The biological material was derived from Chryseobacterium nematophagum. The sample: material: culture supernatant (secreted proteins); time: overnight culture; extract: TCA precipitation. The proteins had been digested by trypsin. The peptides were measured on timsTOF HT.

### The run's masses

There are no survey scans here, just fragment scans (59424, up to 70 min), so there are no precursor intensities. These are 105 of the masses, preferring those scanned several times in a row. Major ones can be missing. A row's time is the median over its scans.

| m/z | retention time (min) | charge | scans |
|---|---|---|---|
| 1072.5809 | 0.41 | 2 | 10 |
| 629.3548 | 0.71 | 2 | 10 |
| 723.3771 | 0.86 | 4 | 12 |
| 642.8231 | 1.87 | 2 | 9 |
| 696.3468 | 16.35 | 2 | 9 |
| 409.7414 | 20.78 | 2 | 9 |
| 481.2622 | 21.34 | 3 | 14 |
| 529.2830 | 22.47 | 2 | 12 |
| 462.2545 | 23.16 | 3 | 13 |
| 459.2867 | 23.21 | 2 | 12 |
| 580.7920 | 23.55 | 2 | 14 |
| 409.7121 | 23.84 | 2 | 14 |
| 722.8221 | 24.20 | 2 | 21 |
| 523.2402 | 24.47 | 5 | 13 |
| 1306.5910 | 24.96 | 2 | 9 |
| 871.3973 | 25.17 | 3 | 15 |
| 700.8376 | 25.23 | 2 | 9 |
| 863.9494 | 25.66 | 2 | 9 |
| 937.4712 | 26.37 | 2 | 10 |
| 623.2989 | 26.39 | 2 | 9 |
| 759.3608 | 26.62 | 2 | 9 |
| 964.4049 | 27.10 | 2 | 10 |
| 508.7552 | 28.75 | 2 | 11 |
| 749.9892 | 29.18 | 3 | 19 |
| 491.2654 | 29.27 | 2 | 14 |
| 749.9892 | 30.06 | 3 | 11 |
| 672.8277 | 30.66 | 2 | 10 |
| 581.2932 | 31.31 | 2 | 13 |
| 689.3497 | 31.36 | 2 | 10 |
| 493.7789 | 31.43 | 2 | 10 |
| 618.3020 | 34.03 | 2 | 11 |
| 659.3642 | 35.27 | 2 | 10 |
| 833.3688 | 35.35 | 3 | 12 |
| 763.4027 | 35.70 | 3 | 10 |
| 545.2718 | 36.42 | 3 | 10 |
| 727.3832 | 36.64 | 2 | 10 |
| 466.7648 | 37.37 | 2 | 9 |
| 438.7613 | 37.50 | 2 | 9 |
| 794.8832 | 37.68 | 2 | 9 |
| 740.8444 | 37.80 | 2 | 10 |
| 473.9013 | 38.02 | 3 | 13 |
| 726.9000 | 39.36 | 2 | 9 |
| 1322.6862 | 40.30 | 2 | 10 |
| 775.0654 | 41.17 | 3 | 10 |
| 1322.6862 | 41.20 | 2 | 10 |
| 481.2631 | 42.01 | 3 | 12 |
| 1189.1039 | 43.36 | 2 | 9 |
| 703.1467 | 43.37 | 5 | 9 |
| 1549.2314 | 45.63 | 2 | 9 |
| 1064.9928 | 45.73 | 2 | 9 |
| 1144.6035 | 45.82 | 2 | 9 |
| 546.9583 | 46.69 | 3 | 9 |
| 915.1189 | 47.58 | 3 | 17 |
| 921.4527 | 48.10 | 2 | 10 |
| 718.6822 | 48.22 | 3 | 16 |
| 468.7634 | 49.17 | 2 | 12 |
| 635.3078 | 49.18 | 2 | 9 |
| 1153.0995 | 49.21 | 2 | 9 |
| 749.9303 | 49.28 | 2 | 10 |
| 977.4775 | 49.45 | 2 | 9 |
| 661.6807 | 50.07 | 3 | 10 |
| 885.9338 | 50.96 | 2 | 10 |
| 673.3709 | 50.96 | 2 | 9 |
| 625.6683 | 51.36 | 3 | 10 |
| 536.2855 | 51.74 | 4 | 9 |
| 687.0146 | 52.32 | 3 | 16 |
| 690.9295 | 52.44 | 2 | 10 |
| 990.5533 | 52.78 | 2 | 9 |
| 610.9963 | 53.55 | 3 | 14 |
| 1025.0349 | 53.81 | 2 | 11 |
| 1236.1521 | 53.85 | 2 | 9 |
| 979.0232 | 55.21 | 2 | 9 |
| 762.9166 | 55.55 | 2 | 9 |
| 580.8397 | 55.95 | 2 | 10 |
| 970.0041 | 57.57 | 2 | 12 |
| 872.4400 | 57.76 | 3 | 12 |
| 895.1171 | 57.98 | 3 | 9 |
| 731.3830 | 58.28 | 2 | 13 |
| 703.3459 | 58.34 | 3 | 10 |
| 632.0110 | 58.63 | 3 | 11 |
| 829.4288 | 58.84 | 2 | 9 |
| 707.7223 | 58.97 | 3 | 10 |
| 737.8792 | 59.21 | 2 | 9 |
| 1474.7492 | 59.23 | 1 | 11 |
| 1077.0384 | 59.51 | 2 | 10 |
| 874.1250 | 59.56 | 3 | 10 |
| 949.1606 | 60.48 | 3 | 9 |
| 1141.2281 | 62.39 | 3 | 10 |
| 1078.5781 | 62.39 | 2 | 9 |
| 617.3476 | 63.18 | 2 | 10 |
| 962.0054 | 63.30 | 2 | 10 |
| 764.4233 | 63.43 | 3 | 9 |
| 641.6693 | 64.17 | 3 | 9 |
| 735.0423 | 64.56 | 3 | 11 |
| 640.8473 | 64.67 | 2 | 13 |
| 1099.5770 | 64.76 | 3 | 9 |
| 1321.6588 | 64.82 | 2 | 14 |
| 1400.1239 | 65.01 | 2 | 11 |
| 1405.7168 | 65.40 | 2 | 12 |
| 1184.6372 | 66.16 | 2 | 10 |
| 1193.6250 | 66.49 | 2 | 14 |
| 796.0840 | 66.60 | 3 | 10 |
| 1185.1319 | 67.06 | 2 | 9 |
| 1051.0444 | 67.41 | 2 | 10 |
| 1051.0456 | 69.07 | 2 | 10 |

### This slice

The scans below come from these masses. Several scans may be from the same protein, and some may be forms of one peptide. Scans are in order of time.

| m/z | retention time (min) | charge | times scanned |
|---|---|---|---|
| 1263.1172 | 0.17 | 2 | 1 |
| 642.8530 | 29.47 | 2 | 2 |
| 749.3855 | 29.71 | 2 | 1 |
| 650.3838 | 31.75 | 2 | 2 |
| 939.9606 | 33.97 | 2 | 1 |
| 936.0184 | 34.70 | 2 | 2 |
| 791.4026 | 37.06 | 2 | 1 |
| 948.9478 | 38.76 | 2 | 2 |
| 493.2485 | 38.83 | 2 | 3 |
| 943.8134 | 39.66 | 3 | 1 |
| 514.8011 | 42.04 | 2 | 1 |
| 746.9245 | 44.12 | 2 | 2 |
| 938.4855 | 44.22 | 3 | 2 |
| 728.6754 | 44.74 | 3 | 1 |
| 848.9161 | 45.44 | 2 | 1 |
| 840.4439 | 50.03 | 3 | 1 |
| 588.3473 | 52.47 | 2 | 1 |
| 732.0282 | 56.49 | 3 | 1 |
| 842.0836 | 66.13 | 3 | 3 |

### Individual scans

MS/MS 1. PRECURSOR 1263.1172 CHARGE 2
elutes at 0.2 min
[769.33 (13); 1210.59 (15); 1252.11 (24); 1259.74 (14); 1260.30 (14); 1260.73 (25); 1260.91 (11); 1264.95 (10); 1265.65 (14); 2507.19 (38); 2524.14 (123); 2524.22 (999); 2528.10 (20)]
Likeliest peptide: TGGTVHIVVNNQVSFTTNYMDAR at M+1 [very weak, 30%]; TGGTVHIVVN(+0.98)NQVSFTTNYMDAR [very weak, 10%]; TGGTVHIVVNN(+0.98)QVSFTTNYMDAR [very weak, 10%]
Source protein: oxoglutarate dehydrogenase (succinyl-transferring) (D1632_12025, A0A3M7L816), if the peptide is right
Fragment annotation (first sequence):
769.33 → y6
2524.22 → prec

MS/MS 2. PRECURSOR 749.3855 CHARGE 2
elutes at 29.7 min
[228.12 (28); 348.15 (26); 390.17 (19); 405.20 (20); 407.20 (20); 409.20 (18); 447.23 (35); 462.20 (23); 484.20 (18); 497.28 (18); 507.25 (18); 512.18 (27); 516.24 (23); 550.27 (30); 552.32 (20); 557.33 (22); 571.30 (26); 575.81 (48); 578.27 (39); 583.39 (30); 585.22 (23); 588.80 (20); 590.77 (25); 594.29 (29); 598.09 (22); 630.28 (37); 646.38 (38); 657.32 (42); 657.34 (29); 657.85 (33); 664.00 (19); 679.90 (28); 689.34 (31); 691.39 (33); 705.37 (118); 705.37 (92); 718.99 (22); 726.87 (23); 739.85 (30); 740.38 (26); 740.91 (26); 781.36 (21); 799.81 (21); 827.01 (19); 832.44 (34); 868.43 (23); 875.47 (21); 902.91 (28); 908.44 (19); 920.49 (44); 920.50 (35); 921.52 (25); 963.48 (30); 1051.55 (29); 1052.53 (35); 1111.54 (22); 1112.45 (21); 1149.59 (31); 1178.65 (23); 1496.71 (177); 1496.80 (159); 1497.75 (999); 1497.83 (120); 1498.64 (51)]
Likeliest peptide: SPYVMSKPSAAFGR [strong, 90%]
Source protein: Beta-ketoadipyl-CoA thiolase (pcaF, A0A3M7LEH3)
Fragment annotation:
348.15 → b3
447.23 → b4
516.24 → b10-NH3^2
550.27 → a5
575.81 → y11^2
578.27 → b5
657.34 → y12^2
705.37 → y7
740.38 → prec-H2O^2
920.50 → y9
1051.55 → y10
1497.75 → prec

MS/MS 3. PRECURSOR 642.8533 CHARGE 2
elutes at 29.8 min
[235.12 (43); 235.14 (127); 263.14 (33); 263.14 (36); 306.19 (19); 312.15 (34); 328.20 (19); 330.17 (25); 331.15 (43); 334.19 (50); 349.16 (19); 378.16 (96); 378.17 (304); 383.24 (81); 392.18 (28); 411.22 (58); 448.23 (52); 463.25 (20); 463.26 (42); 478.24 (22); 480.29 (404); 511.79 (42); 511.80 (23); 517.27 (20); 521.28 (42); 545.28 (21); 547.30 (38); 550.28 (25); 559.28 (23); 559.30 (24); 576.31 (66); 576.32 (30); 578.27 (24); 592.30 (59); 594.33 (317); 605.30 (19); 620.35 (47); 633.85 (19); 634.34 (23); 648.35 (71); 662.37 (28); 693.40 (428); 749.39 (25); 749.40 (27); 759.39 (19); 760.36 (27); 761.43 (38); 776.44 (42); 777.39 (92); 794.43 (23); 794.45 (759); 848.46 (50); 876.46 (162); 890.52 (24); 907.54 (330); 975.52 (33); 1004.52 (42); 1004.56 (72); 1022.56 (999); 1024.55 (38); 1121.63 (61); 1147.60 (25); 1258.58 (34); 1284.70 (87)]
Likeliest peptide: YVDLTVNPHVK [very strong, 99%]
Source protein: Lysine--tRNA ligase (lysS, A0A3M7L707)
Fragment annotation:
235.12 → internal PH
235.14 → a2
263.14 → b2
330.17 → internal DLT
334.19 → internal PHV
349.16 → internal NPH
378.17 → b3
383.24 → y3
448.23 → internal VNPH
480.29 → y4
511.79 → y9^2
592.30 → b5
594.33 → y5
633.85 → prec-H2O^2
634.34 → prec-NH3^2
693.40 → y6
776.44 → y7-H2O
794.45 → y7
907.54 → y8
1004.56 → y9-H2O
1022.56 → y9
1121.63 → y10
1284.70 → prec

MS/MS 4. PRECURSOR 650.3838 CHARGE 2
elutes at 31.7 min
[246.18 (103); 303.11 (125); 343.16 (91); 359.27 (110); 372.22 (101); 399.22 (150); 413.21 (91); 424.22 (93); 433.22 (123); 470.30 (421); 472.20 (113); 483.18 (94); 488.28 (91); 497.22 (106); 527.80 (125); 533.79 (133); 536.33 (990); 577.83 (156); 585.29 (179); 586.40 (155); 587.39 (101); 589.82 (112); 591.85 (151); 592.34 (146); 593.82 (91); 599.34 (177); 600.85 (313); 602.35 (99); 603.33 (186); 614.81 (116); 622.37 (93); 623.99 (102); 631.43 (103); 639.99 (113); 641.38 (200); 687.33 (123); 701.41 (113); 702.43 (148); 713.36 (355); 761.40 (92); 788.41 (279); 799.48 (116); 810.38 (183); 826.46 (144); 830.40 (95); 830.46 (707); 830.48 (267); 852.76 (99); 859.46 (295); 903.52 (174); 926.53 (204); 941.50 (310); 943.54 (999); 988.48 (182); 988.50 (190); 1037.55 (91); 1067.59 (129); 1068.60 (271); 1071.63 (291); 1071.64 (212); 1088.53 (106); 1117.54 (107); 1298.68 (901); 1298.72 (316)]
Likeliest peptide: VEKIEDNLLVK [very strong, 99%]
Source protein: Lysine--tRNA ligase (lysS, A0A3M7L707)
Fragment annotation:
246.18 → y2
343.16 → internal DNL
359.27 → y3
470.30 → b4
527.80 → b9^2
536.33 → y9^2
586.40 → y5
591.85 → y10-H2O^2
592.34 → y10-NH3^2
599.34 → b5
600.85 → y10^2
641.38 → prec-H2O^2
701.41 → y6
830.46 → y7
926.53 → y8-NH3
941.50 → b8
943.54 → y8
1037.55 → b9-NH3
1071.64 → y9

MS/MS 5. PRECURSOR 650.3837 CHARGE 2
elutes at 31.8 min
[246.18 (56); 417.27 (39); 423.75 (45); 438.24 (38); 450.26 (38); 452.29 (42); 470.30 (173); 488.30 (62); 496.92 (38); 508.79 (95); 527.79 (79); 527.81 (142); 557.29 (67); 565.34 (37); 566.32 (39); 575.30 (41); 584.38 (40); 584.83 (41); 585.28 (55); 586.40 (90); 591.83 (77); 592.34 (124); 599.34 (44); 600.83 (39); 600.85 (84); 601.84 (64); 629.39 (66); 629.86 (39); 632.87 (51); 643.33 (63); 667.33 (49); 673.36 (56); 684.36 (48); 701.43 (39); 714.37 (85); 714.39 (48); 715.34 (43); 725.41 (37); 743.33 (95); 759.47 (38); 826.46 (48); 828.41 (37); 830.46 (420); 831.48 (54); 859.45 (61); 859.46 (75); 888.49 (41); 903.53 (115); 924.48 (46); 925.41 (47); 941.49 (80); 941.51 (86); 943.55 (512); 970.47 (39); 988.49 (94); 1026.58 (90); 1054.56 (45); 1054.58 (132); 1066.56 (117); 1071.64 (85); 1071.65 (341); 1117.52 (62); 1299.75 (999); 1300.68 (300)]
The same precursor as scan 4 and at about the same time. The peaks in common include scan 4's b5, b9^2, y2, y5, y7, y8, y9 and y10^2.
Likeliest peptide: VEKIEDNLLVK [very strong, 99%]
Source protein: Lysine--tRNA ligase (lysS, A0A3M7L707)
Fragment annotation:
246.18 → y2
452.29 → b4-H2O
470.30 → b4
527.79 → b9^2
527.81 → y9-NH3^2
586.40 → y5
592.34 → y10-NH3^2
599.34 → b5
600.85 → y10^2
714.37 → b6
828.41 → b7
830.46 → y7
943.55 → y8
1026.58 → a9
1054.58 → b9
1071.64 → y9
1299.75 → prec

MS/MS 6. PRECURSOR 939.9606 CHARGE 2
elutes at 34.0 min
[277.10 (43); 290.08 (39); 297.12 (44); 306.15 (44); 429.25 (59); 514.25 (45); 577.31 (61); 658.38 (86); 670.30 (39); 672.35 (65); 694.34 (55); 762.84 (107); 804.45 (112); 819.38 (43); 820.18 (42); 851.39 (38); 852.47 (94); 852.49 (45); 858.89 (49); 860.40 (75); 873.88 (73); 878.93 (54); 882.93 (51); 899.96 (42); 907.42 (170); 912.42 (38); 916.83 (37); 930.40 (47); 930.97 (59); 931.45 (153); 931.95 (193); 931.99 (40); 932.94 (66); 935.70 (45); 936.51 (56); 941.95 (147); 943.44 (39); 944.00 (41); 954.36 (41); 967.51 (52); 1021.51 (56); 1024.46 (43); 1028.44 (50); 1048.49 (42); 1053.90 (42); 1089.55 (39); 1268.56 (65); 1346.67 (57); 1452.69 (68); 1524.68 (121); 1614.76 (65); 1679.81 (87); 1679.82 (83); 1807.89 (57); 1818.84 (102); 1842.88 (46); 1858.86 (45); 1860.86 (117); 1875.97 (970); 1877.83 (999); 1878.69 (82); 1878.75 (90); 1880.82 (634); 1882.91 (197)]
Likeliest peptide: AQFGEHEIDFKAPYAR [strong, 90%]
Source protein: Lysine--tRNA ligase (lysS, A0A3M7L707)
Fragment annotation:
577.31 → y5
670.30 → b6
852.47 → y7
912.42 → b8
930.97 → prec-H2O^2
931.45 → prec-NH3^2
931.95 → prec-NH3^2 iso1
967.51 → y8
1346.67 → y11
1452.69 → b13-H2O
1679.82 → y14
1807.89 → y15

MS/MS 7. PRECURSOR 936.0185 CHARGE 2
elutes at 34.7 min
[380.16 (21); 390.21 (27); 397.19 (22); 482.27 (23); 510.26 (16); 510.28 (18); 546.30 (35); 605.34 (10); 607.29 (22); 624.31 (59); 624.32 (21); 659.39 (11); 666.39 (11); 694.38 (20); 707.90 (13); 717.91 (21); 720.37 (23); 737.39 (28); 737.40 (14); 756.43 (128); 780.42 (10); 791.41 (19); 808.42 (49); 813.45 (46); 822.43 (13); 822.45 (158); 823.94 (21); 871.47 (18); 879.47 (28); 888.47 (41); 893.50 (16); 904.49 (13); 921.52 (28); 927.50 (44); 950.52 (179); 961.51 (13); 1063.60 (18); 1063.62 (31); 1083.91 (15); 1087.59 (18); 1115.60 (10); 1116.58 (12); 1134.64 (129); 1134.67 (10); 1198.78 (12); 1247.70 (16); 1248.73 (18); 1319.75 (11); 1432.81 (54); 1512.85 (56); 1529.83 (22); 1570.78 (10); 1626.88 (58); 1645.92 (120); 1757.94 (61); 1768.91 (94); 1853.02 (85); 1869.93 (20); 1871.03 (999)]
Likeliest peptide: INPNGGAIAIGHPLGVSGAR [very strong, 99%]
Source protein: Beta-ketoadipyl-CoA thiolase (pcaF, A0A3M7LEH3)
Fragment annotation:
390.21 → y4
510.26 → internal PNGGAI
546.30 → y6
607.29 → b7-NH3
624.31 → b7
659.39 → y7
707.90 → y16-H2O^2
720.37 → b8-NH3
737.39 → b8
756.43 → y8
791.41 → b9-NH3
808.42 → b9
813.45 → b18^2
822.45 → y18^2
879.47 → y19^2
893.50 → y9
904.49 → b10-NH3
921.52 → b10
927.50 → prec-NH3^2
950.52 → y10
961.51 → b11-NH3
1063.60 → y11
1115.60 → b12
1134.64 → y12
1247.70 → y13
1432.81 → y16
1529.83 → y17-NH3
1626.88 → y18-NH3
1757.94 → y19
1871.03 → prec

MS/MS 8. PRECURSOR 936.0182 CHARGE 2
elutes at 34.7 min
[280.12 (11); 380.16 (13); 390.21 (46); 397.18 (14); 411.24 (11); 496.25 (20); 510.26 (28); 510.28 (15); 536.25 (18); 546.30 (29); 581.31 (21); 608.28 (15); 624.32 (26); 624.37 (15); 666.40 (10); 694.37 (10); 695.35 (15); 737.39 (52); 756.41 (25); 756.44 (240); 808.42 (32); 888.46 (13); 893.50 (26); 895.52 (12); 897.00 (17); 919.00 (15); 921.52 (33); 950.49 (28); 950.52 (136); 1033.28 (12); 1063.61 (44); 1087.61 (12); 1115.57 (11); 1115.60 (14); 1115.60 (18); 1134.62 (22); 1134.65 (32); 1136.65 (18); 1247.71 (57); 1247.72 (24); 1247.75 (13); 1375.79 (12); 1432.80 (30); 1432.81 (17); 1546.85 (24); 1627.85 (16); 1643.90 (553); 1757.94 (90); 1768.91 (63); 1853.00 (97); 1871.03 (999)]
Same precursor as scan 7 and at about the same time. Recurring here: scan 7's y8, y9, y10, y11, y12, y13, y16 and y19.
Likeliest peptide: INPNGGAIAIGHPLGVSGAR [very strong, 99%]
Source protein: Beta-ketoadipyl-CoA thiolase (pcaF, A0A3M7LEH3)
Fragment annotation:
390.21 → y4
397.18 → internal PNGGA
496.25 → b5
536.25 → b6-NH3
546.30 → y6
624.32 → b7
624.37 → y13^2
737.39 → b8
756.44 → y8
808.42 → b9
893.50 → y9
921.52 → b10
950.52 → y10
1063.61 → y11
1115.60 → b12
1134.65 → y12
1247.72 → y13
1375.79 → y15
1432.80 → y16
1546.85 → y17
1643.90 → y18
1757.94 → y19
1871.03 → prec

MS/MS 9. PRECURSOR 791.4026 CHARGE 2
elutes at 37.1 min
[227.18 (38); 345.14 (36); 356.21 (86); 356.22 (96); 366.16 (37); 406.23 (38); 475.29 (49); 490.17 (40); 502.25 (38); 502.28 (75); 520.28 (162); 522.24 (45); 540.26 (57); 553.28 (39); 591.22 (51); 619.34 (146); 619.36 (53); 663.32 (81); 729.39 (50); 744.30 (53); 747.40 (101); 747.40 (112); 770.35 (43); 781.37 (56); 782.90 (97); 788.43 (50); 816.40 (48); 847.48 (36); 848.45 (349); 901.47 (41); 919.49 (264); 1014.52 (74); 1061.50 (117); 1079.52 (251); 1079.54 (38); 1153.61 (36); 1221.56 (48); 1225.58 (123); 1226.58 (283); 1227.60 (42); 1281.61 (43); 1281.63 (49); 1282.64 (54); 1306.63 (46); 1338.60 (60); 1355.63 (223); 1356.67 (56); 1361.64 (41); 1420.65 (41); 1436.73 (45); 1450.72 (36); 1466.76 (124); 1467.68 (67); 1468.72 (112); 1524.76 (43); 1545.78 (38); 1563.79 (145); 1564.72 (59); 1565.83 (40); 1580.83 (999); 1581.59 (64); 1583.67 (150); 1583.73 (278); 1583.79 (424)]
Likeliest peptide: LLEFC(+57.02)ATQVNGTTK [very strong, 99%]
Source protein: Lysine--tRNA ligase (lysS, A0A3M7L707)
Fragment annotation:
227.18 → b2
356.21 → b3
406.23 → y4
520.28 → y5
540.26 → y10^2
619.34 → y6
663.32 → b5
729.39 → y7-H2O
747.40 → y7
782.90 → prec-NH3^2
848.45 → y8
901.47 → y9-H2O
919.49 → y9
1061.50 → y10-H2O
1079.52 → y10
1226.58 → y11
1338.60 → y12-NH3
1355.63 → y12
1450.72 → y13-H2O
1468.72 → y13

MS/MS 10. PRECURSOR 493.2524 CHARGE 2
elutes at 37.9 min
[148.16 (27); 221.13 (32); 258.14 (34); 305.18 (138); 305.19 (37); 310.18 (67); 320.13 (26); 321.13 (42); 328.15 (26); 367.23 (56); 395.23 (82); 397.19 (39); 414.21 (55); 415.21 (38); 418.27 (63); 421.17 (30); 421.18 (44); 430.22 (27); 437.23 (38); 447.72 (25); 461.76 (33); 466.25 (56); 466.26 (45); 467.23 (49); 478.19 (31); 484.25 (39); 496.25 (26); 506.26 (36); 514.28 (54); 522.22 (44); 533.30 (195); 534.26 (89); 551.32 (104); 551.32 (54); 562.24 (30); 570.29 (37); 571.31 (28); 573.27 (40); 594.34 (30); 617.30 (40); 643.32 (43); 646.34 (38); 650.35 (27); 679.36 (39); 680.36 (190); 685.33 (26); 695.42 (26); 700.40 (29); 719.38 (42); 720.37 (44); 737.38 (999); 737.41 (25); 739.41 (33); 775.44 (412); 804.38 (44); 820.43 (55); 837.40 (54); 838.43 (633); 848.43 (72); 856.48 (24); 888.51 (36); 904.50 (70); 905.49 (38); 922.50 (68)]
Likeliest peptide: FTGFDITGK [very strong, 99%]
Source protein: Lysine--tRNA ligase (lysS, A0A3M7L707)
Fragment annotation:
221.13 → a2
258.14 → y5-H2O^2
305.18 → y3
320.13 → internal GFD
418.27 → y4
484.25 → prec-H2O^2
533.30 → y5
680.36 → y6
719.38 → y7-H2O
737.38 → y7
820.43 → y8-H2O
838.43 → y8

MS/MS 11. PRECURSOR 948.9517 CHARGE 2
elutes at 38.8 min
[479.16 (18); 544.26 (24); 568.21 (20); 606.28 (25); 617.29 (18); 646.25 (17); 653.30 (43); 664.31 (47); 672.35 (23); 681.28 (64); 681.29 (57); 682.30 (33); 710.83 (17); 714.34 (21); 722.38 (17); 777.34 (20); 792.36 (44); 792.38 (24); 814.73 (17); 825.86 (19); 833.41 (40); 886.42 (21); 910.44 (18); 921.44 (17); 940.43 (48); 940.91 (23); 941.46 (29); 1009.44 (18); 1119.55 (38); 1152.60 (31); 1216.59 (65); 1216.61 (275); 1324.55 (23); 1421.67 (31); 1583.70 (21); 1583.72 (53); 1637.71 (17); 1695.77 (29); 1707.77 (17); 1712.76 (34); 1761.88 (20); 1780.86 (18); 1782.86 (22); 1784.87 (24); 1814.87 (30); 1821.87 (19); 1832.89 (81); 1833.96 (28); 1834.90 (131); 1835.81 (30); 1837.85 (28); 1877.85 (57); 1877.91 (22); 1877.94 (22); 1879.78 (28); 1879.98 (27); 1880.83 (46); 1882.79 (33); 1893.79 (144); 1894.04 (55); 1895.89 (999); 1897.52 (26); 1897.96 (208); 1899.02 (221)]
Likeliest peptide: ALEYGM(+15.99)PPTSGLGIGM(+15.99)DR [strong, 90%]
Source protein: Lysine--tRNA ligase (lysS, A0A3M7L707)
Fragment annotation:
653.30 → a6
664.31 → y6
681.29 → b6
710.83 → y14^2
792.36 → y15^2
921.44 → y9
940.43 → prec-NH3^2
1119.55 → y11
1152.60 → y12-CH4SO
1216.59 → y12
1583.72 → y15
1712.76 → y16

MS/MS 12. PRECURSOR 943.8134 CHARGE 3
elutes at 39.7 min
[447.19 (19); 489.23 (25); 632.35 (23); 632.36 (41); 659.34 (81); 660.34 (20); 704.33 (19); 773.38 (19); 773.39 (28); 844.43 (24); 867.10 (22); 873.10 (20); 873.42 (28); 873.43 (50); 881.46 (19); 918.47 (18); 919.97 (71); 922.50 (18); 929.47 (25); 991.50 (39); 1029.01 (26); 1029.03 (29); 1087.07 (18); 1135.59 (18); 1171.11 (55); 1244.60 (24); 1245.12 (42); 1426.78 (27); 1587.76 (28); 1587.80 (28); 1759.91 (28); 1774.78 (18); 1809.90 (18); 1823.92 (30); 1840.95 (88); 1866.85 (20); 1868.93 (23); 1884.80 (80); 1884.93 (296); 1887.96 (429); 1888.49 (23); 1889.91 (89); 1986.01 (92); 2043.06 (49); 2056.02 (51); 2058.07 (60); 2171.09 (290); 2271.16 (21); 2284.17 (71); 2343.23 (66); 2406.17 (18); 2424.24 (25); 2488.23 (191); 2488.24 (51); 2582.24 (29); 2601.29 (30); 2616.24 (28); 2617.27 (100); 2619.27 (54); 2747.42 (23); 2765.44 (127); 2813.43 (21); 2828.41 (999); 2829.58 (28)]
Likeliest peptide: LVEM(+15.99)GINAFPADEYKITDTTESIKK [strong, 90%]
Source protein: Lysine--tRNA ligase (lysS, A0A3M7L707)
Fragment annotation:
447.19 → internal EM(+15.99)GI
489.23 → b4
632.36 → y11^2
659.34 → b6
704.33 → internal PADEYK
773.39 → b7
844.43 → b8
873.10 → y23^3
873.43 → y23^3 iso1
919.97 → y16^2
991.50 → b9
1029.03 → y18^2
1171.11 → y21^2
1426.78 → y12
1986.01 → y17
2171.09 → y19
2284.17 → y20
2424.24 → y22-CH4SO
2488.23 → y22
2617.27 → y23

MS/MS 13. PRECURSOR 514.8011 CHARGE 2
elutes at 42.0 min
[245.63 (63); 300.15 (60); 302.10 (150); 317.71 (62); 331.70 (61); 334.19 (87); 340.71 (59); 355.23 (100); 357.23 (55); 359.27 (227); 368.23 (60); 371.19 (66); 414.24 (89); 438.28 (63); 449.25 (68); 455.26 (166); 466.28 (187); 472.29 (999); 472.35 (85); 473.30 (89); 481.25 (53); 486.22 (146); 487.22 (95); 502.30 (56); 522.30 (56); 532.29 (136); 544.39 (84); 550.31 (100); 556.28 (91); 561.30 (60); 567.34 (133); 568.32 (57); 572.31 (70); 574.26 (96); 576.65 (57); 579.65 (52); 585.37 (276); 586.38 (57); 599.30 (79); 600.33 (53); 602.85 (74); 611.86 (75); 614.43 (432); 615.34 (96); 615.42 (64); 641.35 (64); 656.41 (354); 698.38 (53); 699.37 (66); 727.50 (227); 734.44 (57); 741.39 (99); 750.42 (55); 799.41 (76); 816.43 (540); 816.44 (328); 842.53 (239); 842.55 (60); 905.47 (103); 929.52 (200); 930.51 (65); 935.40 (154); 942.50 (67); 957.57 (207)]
Likeliest peptide: ADDLAAIVIK [very strong, 99%]
Source protein: Beta-ketoadipyl-CoA thiolase (pcaF, A0A3M7LEH3)
Fragment annotation:
300.15 → internal DLA
302.10 → b3
355.23 → internal AAIV
359.27 → y3
472.35 → y4
486.22 → b5
614.43 → y6
727.50 → y7
842.53 → y8
957.57 → y9

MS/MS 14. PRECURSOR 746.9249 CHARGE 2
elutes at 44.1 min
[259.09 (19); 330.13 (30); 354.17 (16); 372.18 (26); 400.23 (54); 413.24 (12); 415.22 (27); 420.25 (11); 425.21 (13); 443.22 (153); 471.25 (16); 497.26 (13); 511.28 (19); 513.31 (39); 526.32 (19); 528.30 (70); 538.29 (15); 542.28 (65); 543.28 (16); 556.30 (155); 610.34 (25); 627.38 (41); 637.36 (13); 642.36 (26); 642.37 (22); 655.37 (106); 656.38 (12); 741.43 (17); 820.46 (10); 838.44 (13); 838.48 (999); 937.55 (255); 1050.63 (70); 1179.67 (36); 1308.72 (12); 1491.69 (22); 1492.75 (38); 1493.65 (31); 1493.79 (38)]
Likeliest peptide: LAEEIVPVEIPQR [very strong, 99%]
Source protein: Beta-ketoadipyl-CoA thiolase (pcaF, A0A3M7LEH3)
Fragment annotation:
259.09 → internal EE
330.13 → internal AEE
354.17 → internal EEI-H2O
372.18 → internal EEI
400.23 → y3
415.22 → a4
425.21 → b4-H2O
443.22 → b4
471.25 → internal EEIV
513.31 → y4
528.30 → a5
538.29 → b5-H2O
556.30 → b5
627.38 → a6
637.36 → b6-H2O
642.36 → y5
655.37 → b6
741.43 → y6
820.46 → y7-H2O
838.48 → y7
937.55 → y8
1050.63 → y9
1179.67 → y10
1308.72 → y11

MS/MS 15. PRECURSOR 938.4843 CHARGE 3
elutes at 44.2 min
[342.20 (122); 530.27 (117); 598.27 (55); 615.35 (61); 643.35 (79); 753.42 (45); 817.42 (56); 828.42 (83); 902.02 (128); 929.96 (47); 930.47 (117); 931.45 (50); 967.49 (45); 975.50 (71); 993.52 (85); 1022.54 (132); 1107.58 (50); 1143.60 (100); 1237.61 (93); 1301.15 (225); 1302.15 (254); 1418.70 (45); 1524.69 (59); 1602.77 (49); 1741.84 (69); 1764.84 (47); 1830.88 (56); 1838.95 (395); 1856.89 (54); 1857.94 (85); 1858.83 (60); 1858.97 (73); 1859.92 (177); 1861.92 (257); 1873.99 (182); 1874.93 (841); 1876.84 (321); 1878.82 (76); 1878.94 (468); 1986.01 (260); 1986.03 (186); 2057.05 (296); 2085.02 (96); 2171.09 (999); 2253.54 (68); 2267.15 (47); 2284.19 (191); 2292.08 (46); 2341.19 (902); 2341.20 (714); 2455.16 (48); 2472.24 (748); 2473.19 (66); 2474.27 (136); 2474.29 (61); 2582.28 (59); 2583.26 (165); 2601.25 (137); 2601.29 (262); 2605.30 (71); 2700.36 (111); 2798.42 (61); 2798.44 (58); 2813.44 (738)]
Compared with scan 12, the neutral mass is about 15.99 Da lighter. Shared peaks include scan 12's y17, y19 and y20. Moved by the same mass: that scan's b6 to 643.35, b8 to 828.42, b9 to 975.50, y22 to 2472.24, y23 to 2601.29.
Likeliest peptide: LVEMGINAFPADEYKITDTTESIKK [strong, 90%]
Source protein: Lysine--tRNA ligase (lysS, A0A3M7L707)
Fragment annotation:
342.20 → b3
530.27 → b5
643.35 → b6
828.42 → b8
975.50 → b9
993.52 → y17^2
1022.54 → y9
1143.60 → b11
1301.15 → y23^2
1838.95 → y16
1874.93 → b17-H2O
1986.01 → y17
2057.05 → y18
2171.09 → y19
2267.15 → y20-NH3
2284.19 → y20
2341.19 → y21
2472.24 → y22
2583.26 → y23-H2O
2601.29 → y23
2700.36 → y24
2813.44 → prec

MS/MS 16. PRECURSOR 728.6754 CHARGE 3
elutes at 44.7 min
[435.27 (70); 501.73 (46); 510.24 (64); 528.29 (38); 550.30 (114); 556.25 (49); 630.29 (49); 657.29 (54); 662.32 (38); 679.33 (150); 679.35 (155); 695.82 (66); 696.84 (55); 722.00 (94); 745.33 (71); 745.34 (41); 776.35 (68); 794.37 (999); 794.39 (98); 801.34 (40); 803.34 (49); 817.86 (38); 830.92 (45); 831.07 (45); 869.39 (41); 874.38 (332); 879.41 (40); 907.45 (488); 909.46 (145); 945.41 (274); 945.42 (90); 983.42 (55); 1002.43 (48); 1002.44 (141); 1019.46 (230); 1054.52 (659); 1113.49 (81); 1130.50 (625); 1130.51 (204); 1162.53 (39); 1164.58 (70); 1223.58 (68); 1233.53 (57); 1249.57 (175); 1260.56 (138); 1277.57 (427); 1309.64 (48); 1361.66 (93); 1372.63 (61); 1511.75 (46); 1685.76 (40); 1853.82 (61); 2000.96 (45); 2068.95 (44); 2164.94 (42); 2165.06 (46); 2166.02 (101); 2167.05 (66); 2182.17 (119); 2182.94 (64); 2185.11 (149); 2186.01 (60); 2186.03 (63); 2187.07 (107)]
Likeliest peptide: LSEKGDDEAGQFIDEDFLR [very strong, 99%]
Source protein: Lysine--tRNA ligase (lysS, A0A3M7L707)
Fragment annotation:
435.27 → y3
501.73 → b10^2
550.30 → y4
630.29 → b12-H2O^2
662.32 → y5-NH3
695.82 → b13^2
745.34 → b7
776.35 → y6-H2O
794.37 → y6
817.86 → b15^2
874.38 → b8
907.45 → y7
945.41 → b9
1002.44 → b10
1054.52 → y8
1130.50 → b11
1164.58 → y9-H2O
1249.57 → a12
1277.57 → b12
1372.63 → b13-H2O

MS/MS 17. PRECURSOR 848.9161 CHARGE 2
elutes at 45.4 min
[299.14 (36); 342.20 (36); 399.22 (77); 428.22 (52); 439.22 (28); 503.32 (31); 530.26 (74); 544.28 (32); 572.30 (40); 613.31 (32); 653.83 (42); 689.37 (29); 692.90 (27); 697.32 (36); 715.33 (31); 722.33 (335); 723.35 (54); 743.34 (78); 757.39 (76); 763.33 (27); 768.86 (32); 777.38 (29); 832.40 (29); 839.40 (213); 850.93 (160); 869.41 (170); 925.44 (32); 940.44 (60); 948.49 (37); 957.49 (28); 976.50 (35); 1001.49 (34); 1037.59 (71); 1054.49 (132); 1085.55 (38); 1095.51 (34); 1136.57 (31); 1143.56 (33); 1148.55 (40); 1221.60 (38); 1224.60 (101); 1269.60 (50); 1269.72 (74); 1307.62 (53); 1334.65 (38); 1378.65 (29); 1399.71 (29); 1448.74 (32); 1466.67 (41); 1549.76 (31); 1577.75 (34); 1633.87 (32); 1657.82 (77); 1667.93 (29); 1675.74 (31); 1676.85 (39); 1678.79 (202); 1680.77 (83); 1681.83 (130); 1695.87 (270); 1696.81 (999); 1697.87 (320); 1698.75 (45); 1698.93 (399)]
Relative to scan 15, this peptide measures about 1116.61 Da lighter. Recurring here: that scan's b3 and b5. Shifted by that mass: that scan's y16 to 722.33 (y6 here), y17 to 869.41 (y7 here), y18 to 940.44 (y8 here), y19 to 1054.49 (y9 here), y21 to 1224.60 (y11 here).
Likeliest peptide: LVEMGINAFPADEYK [very strong, 99%]
Source protein: Lysine--tRNA ligase (lysS, A0A3M7L707)
Fragment annotation:
342.20 → b3
439.22 → y3
530.26 → b5
722.33 → y6
757.39 → b7
869.41 → y7
940.44 → y8
957.49 → b9-H2O
1054.49 → y9
1224.60 → y11
1466.67 → y13-H2O

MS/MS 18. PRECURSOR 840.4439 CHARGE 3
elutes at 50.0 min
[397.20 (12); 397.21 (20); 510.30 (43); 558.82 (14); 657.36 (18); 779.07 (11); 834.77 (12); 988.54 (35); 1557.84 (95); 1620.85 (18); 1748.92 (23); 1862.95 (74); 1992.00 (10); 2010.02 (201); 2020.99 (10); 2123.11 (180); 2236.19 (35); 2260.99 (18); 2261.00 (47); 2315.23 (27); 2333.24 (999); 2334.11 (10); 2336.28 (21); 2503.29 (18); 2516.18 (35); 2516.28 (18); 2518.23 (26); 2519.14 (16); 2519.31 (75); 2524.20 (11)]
Likeliest peptide: GEPIIFNQDEFIKPTSSIEGLGK [strong, 90%]
Source protein: Beta-ketoadipyl-CoA thiolase (pcaF, A0A3M7LEH3)
Fragment annotation:
397.21 → b4
510.30 → b5
558.82 → y11^2
657.36 → b6
834.77 → prec-NH3^3
988.54 → y10
1620.85 → y15
1748.92 → y16
1862.95 → y17
1992.00 → y18-H2O
2010.02 → y18
2123.11 → y19
2236.19 → y20
2315.23 → y21-H2O
2333.24 → y21
2519.31 → prec

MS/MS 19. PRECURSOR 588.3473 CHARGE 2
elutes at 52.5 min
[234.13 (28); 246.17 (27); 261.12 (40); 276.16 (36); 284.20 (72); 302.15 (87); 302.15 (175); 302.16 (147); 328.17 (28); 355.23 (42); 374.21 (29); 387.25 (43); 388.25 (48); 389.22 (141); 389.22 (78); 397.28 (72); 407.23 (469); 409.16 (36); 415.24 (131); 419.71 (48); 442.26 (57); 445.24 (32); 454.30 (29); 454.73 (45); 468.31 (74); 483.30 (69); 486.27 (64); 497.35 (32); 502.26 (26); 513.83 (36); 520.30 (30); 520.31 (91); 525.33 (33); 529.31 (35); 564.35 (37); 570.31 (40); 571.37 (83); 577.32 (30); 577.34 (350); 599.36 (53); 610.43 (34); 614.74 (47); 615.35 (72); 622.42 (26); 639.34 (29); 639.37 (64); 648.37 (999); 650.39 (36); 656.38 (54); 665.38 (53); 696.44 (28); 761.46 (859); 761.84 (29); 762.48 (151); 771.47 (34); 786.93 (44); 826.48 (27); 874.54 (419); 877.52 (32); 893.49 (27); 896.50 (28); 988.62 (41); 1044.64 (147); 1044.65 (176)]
Likeliest peptide: MGLLLAGLPYK [very strong, 99%]
Source protein: Beta-ketoadipyl-CoA thiolase (pcaF, A0A3M7LEH3)
Fragment annotation:
302.15 → b3
374.21 → internal LPY
389.22 → y3-H2O
397.28 → internal GLLL
407.23 → y3
415.24 → b4
520.31 → y4
577.34 → y5
599.36 → b6
648.37 → y6
656.38 → b7
761.46 → y7
874.54 → y8
1044.64 → y10

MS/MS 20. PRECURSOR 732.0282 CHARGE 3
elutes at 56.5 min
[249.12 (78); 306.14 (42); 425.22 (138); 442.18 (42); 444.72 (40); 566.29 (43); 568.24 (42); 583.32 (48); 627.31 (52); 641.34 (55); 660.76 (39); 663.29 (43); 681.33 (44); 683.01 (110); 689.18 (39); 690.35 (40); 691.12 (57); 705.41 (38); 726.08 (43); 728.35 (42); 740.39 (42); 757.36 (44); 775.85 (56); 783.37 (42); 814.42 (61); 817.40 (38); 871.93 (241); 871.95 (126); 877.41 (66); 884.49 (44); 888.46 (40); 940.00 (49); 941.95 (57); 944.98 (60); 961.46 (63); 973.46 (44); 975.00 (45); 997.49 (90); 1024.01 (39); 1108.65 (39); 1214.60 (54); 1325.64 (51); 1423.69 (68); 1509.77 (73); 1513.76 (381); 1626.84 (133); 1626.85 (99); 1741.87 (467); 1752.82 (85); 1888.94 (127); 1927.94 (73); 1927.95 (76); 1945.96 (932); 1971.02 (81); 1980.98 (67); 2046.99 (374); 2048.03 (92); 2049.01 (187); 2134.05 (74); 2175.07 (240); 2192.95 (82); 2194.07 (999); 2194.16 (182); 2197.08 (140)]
Compared with scan 10, this peptide measures about 1208.57 Da heavier. Shifted by that mass: scan 10's y3 to 1513.76 (y13 here), y4 to 1626.84 (y14 here), y5 to 1741.87 (y15 here), y6 to 1888.94 (y16 here), y7 to 1945.96 (y17 here).
Likeliest peptide: FTGFDITGKTEQELFDFAK [very strong, 99%]
Source protein: Lysine--tRNA ligase (lysS, A0A3M7L707)
Fragment annotation:
249.12 → b2
306.14 → b3
568.24 → b5
627.31 → y5
681.33 → b6
683.01 → y18^3
740.39 → y6
944.98 → y16^2
997.49 → y8
1024.01 → y18^2
1325.64 → b12
1513.76 → y13
1626.84 → y14
1741.87 → y15
1888.94 → y16
1927.94 → y17-H2O
1945.96 → y17
2046.99 → y18
2194.07 → prec

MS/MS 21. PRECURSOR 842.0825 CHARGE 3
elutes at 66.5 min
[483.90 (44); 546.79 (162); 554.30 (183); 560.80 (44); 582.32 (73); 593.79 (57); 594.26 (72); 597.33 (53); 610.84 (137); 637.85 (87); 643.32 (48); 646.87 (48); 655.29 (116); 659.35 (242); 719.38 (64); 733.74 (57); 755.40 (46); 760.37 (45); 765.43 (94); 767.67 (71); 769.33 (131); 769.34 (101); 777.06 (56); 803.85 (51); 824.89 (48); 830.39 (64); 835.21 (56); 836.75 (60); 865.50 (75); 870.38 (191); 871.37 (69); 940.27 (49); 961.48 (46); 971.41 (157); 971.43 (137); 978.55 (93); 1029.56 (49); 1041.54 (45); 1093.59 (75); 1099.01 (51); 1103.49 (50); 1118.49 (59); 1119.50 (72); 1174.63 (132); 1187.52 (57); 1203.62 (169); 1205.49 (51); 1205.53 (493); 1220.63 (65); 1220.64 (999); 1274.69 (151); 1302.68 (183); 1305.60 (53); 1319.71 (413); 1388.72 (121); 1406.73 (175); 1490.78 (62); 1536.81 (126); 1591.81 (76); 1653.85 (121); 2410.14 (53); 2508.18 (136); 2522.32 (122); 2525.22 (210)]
Likeliest peptide: TGGTVHIVVNNQVSFTTNYMDAR [strong, 90%]
Source protein: oxoglutarate dehydrogenase (succinyl-transferring) (D1632_12025, A0A3M7L816)
Fragment annotation:
546.79 → b11^2
594.26 → y10-H2O^2
655.29 → y5
765.43 → b8
769.33 → y6
870.38 → y7
971.43 → y8
978.55 → b10
1118.49 → y9
1119.50 → y9 iso1
1187.52 → y10-H2O
1203.62 → b12-NH3
1205.53 → y10
1220.64 → b12
1302.68 → b13-NH3
1319.71 → b13
1388.72 → b14-H2O
1406.73 → b14

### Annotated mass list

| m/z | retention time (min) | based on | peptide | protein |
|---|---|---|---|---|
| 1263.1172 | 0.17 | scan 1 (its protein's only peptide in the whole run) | TGGTVHIVVNNQVSFTTNYMDAR at M+1 (only a guess) | oxoglutarate dehydrogenase (succinyl-transferring) (A0A3M7L816), if the peptide is right (rests on one peptide) |
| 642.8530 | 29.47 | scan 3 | YVDLTVNPHVK | lysS |
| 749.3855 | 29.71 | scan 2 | SPYVMSKPSAAFGR | pcaF |
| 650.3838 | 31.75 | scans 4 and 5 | VEKIEDNLLVK | lysS |
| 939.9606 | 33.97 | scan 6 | AQFGEHEIDFKAPYAR | lysS |
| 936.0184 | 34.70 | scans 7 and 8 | INPNGGAIAIGHPLGVSGAR | pcaF |
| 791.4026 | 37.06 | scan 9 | LLEFC(+57.02)ATQVNGTTK | lysS |
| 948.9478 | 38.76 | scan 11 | ALEYGM(+15.99)PPTSGLGIGM(+15.99)DR | lysS |
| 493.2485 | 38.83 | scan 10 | FTGFDITGK | lysS |
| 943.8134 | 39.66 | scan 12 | LVEM(+15.99)GINAFPADEYKITDTTESIKK | lysS |
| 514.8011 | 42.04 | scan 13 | ADDLAAIVIK | pcaF |
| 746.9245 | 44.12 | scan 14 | LAEEIVPVEIPQR | pcaF |
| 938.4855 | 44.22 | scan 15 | LVEMGINAFPADEYKITDTTESIKK | lysS |
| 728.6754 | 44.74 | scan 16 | LSEKGDDEAGQFIDEDFLR | lysS |
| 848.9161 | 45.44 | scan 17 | LVEMGINAFPADEYK | lysS |
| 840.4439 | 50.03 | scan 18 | GEPIIFNQDEFIKPTSSIEGLGK | pcaF |
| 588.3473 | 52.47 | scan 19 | MGLLLAGLPYK | pcaF |
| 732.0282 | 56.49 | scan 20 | FTGFDITGKTEQELFDFAK | lysS |
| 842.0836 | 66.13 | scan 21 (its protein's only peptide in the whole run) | TGGTVHIVVNNQVSFTTNYMDAR | oxoglutarate dehydrogenase (succinyl-transferring) (A0A3M7L816) (rests on one peptide) |

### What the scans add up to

- Scans 2, 7, 8, 13, 14, 18 and 19: 6 peptides of Beta-ketoadipyl-CoA thiolase (pcaF, A0A3M7LEH3). These scans cover residues 26-35, 70-80, 123-136, 201-213, 215-237 and 346-365 of its 401 residues.
- Scans 3, 4, 5, 6, 9, 10, 11, 12, 15, 16, 17 and 20: 10 peptides of Lysine--tRNA ligase (lysS, A0A3M7L707). These scans cover residues 17-41, 165-175, 291-320, 330-348, 438-474 and 554-564 of its 566 residues.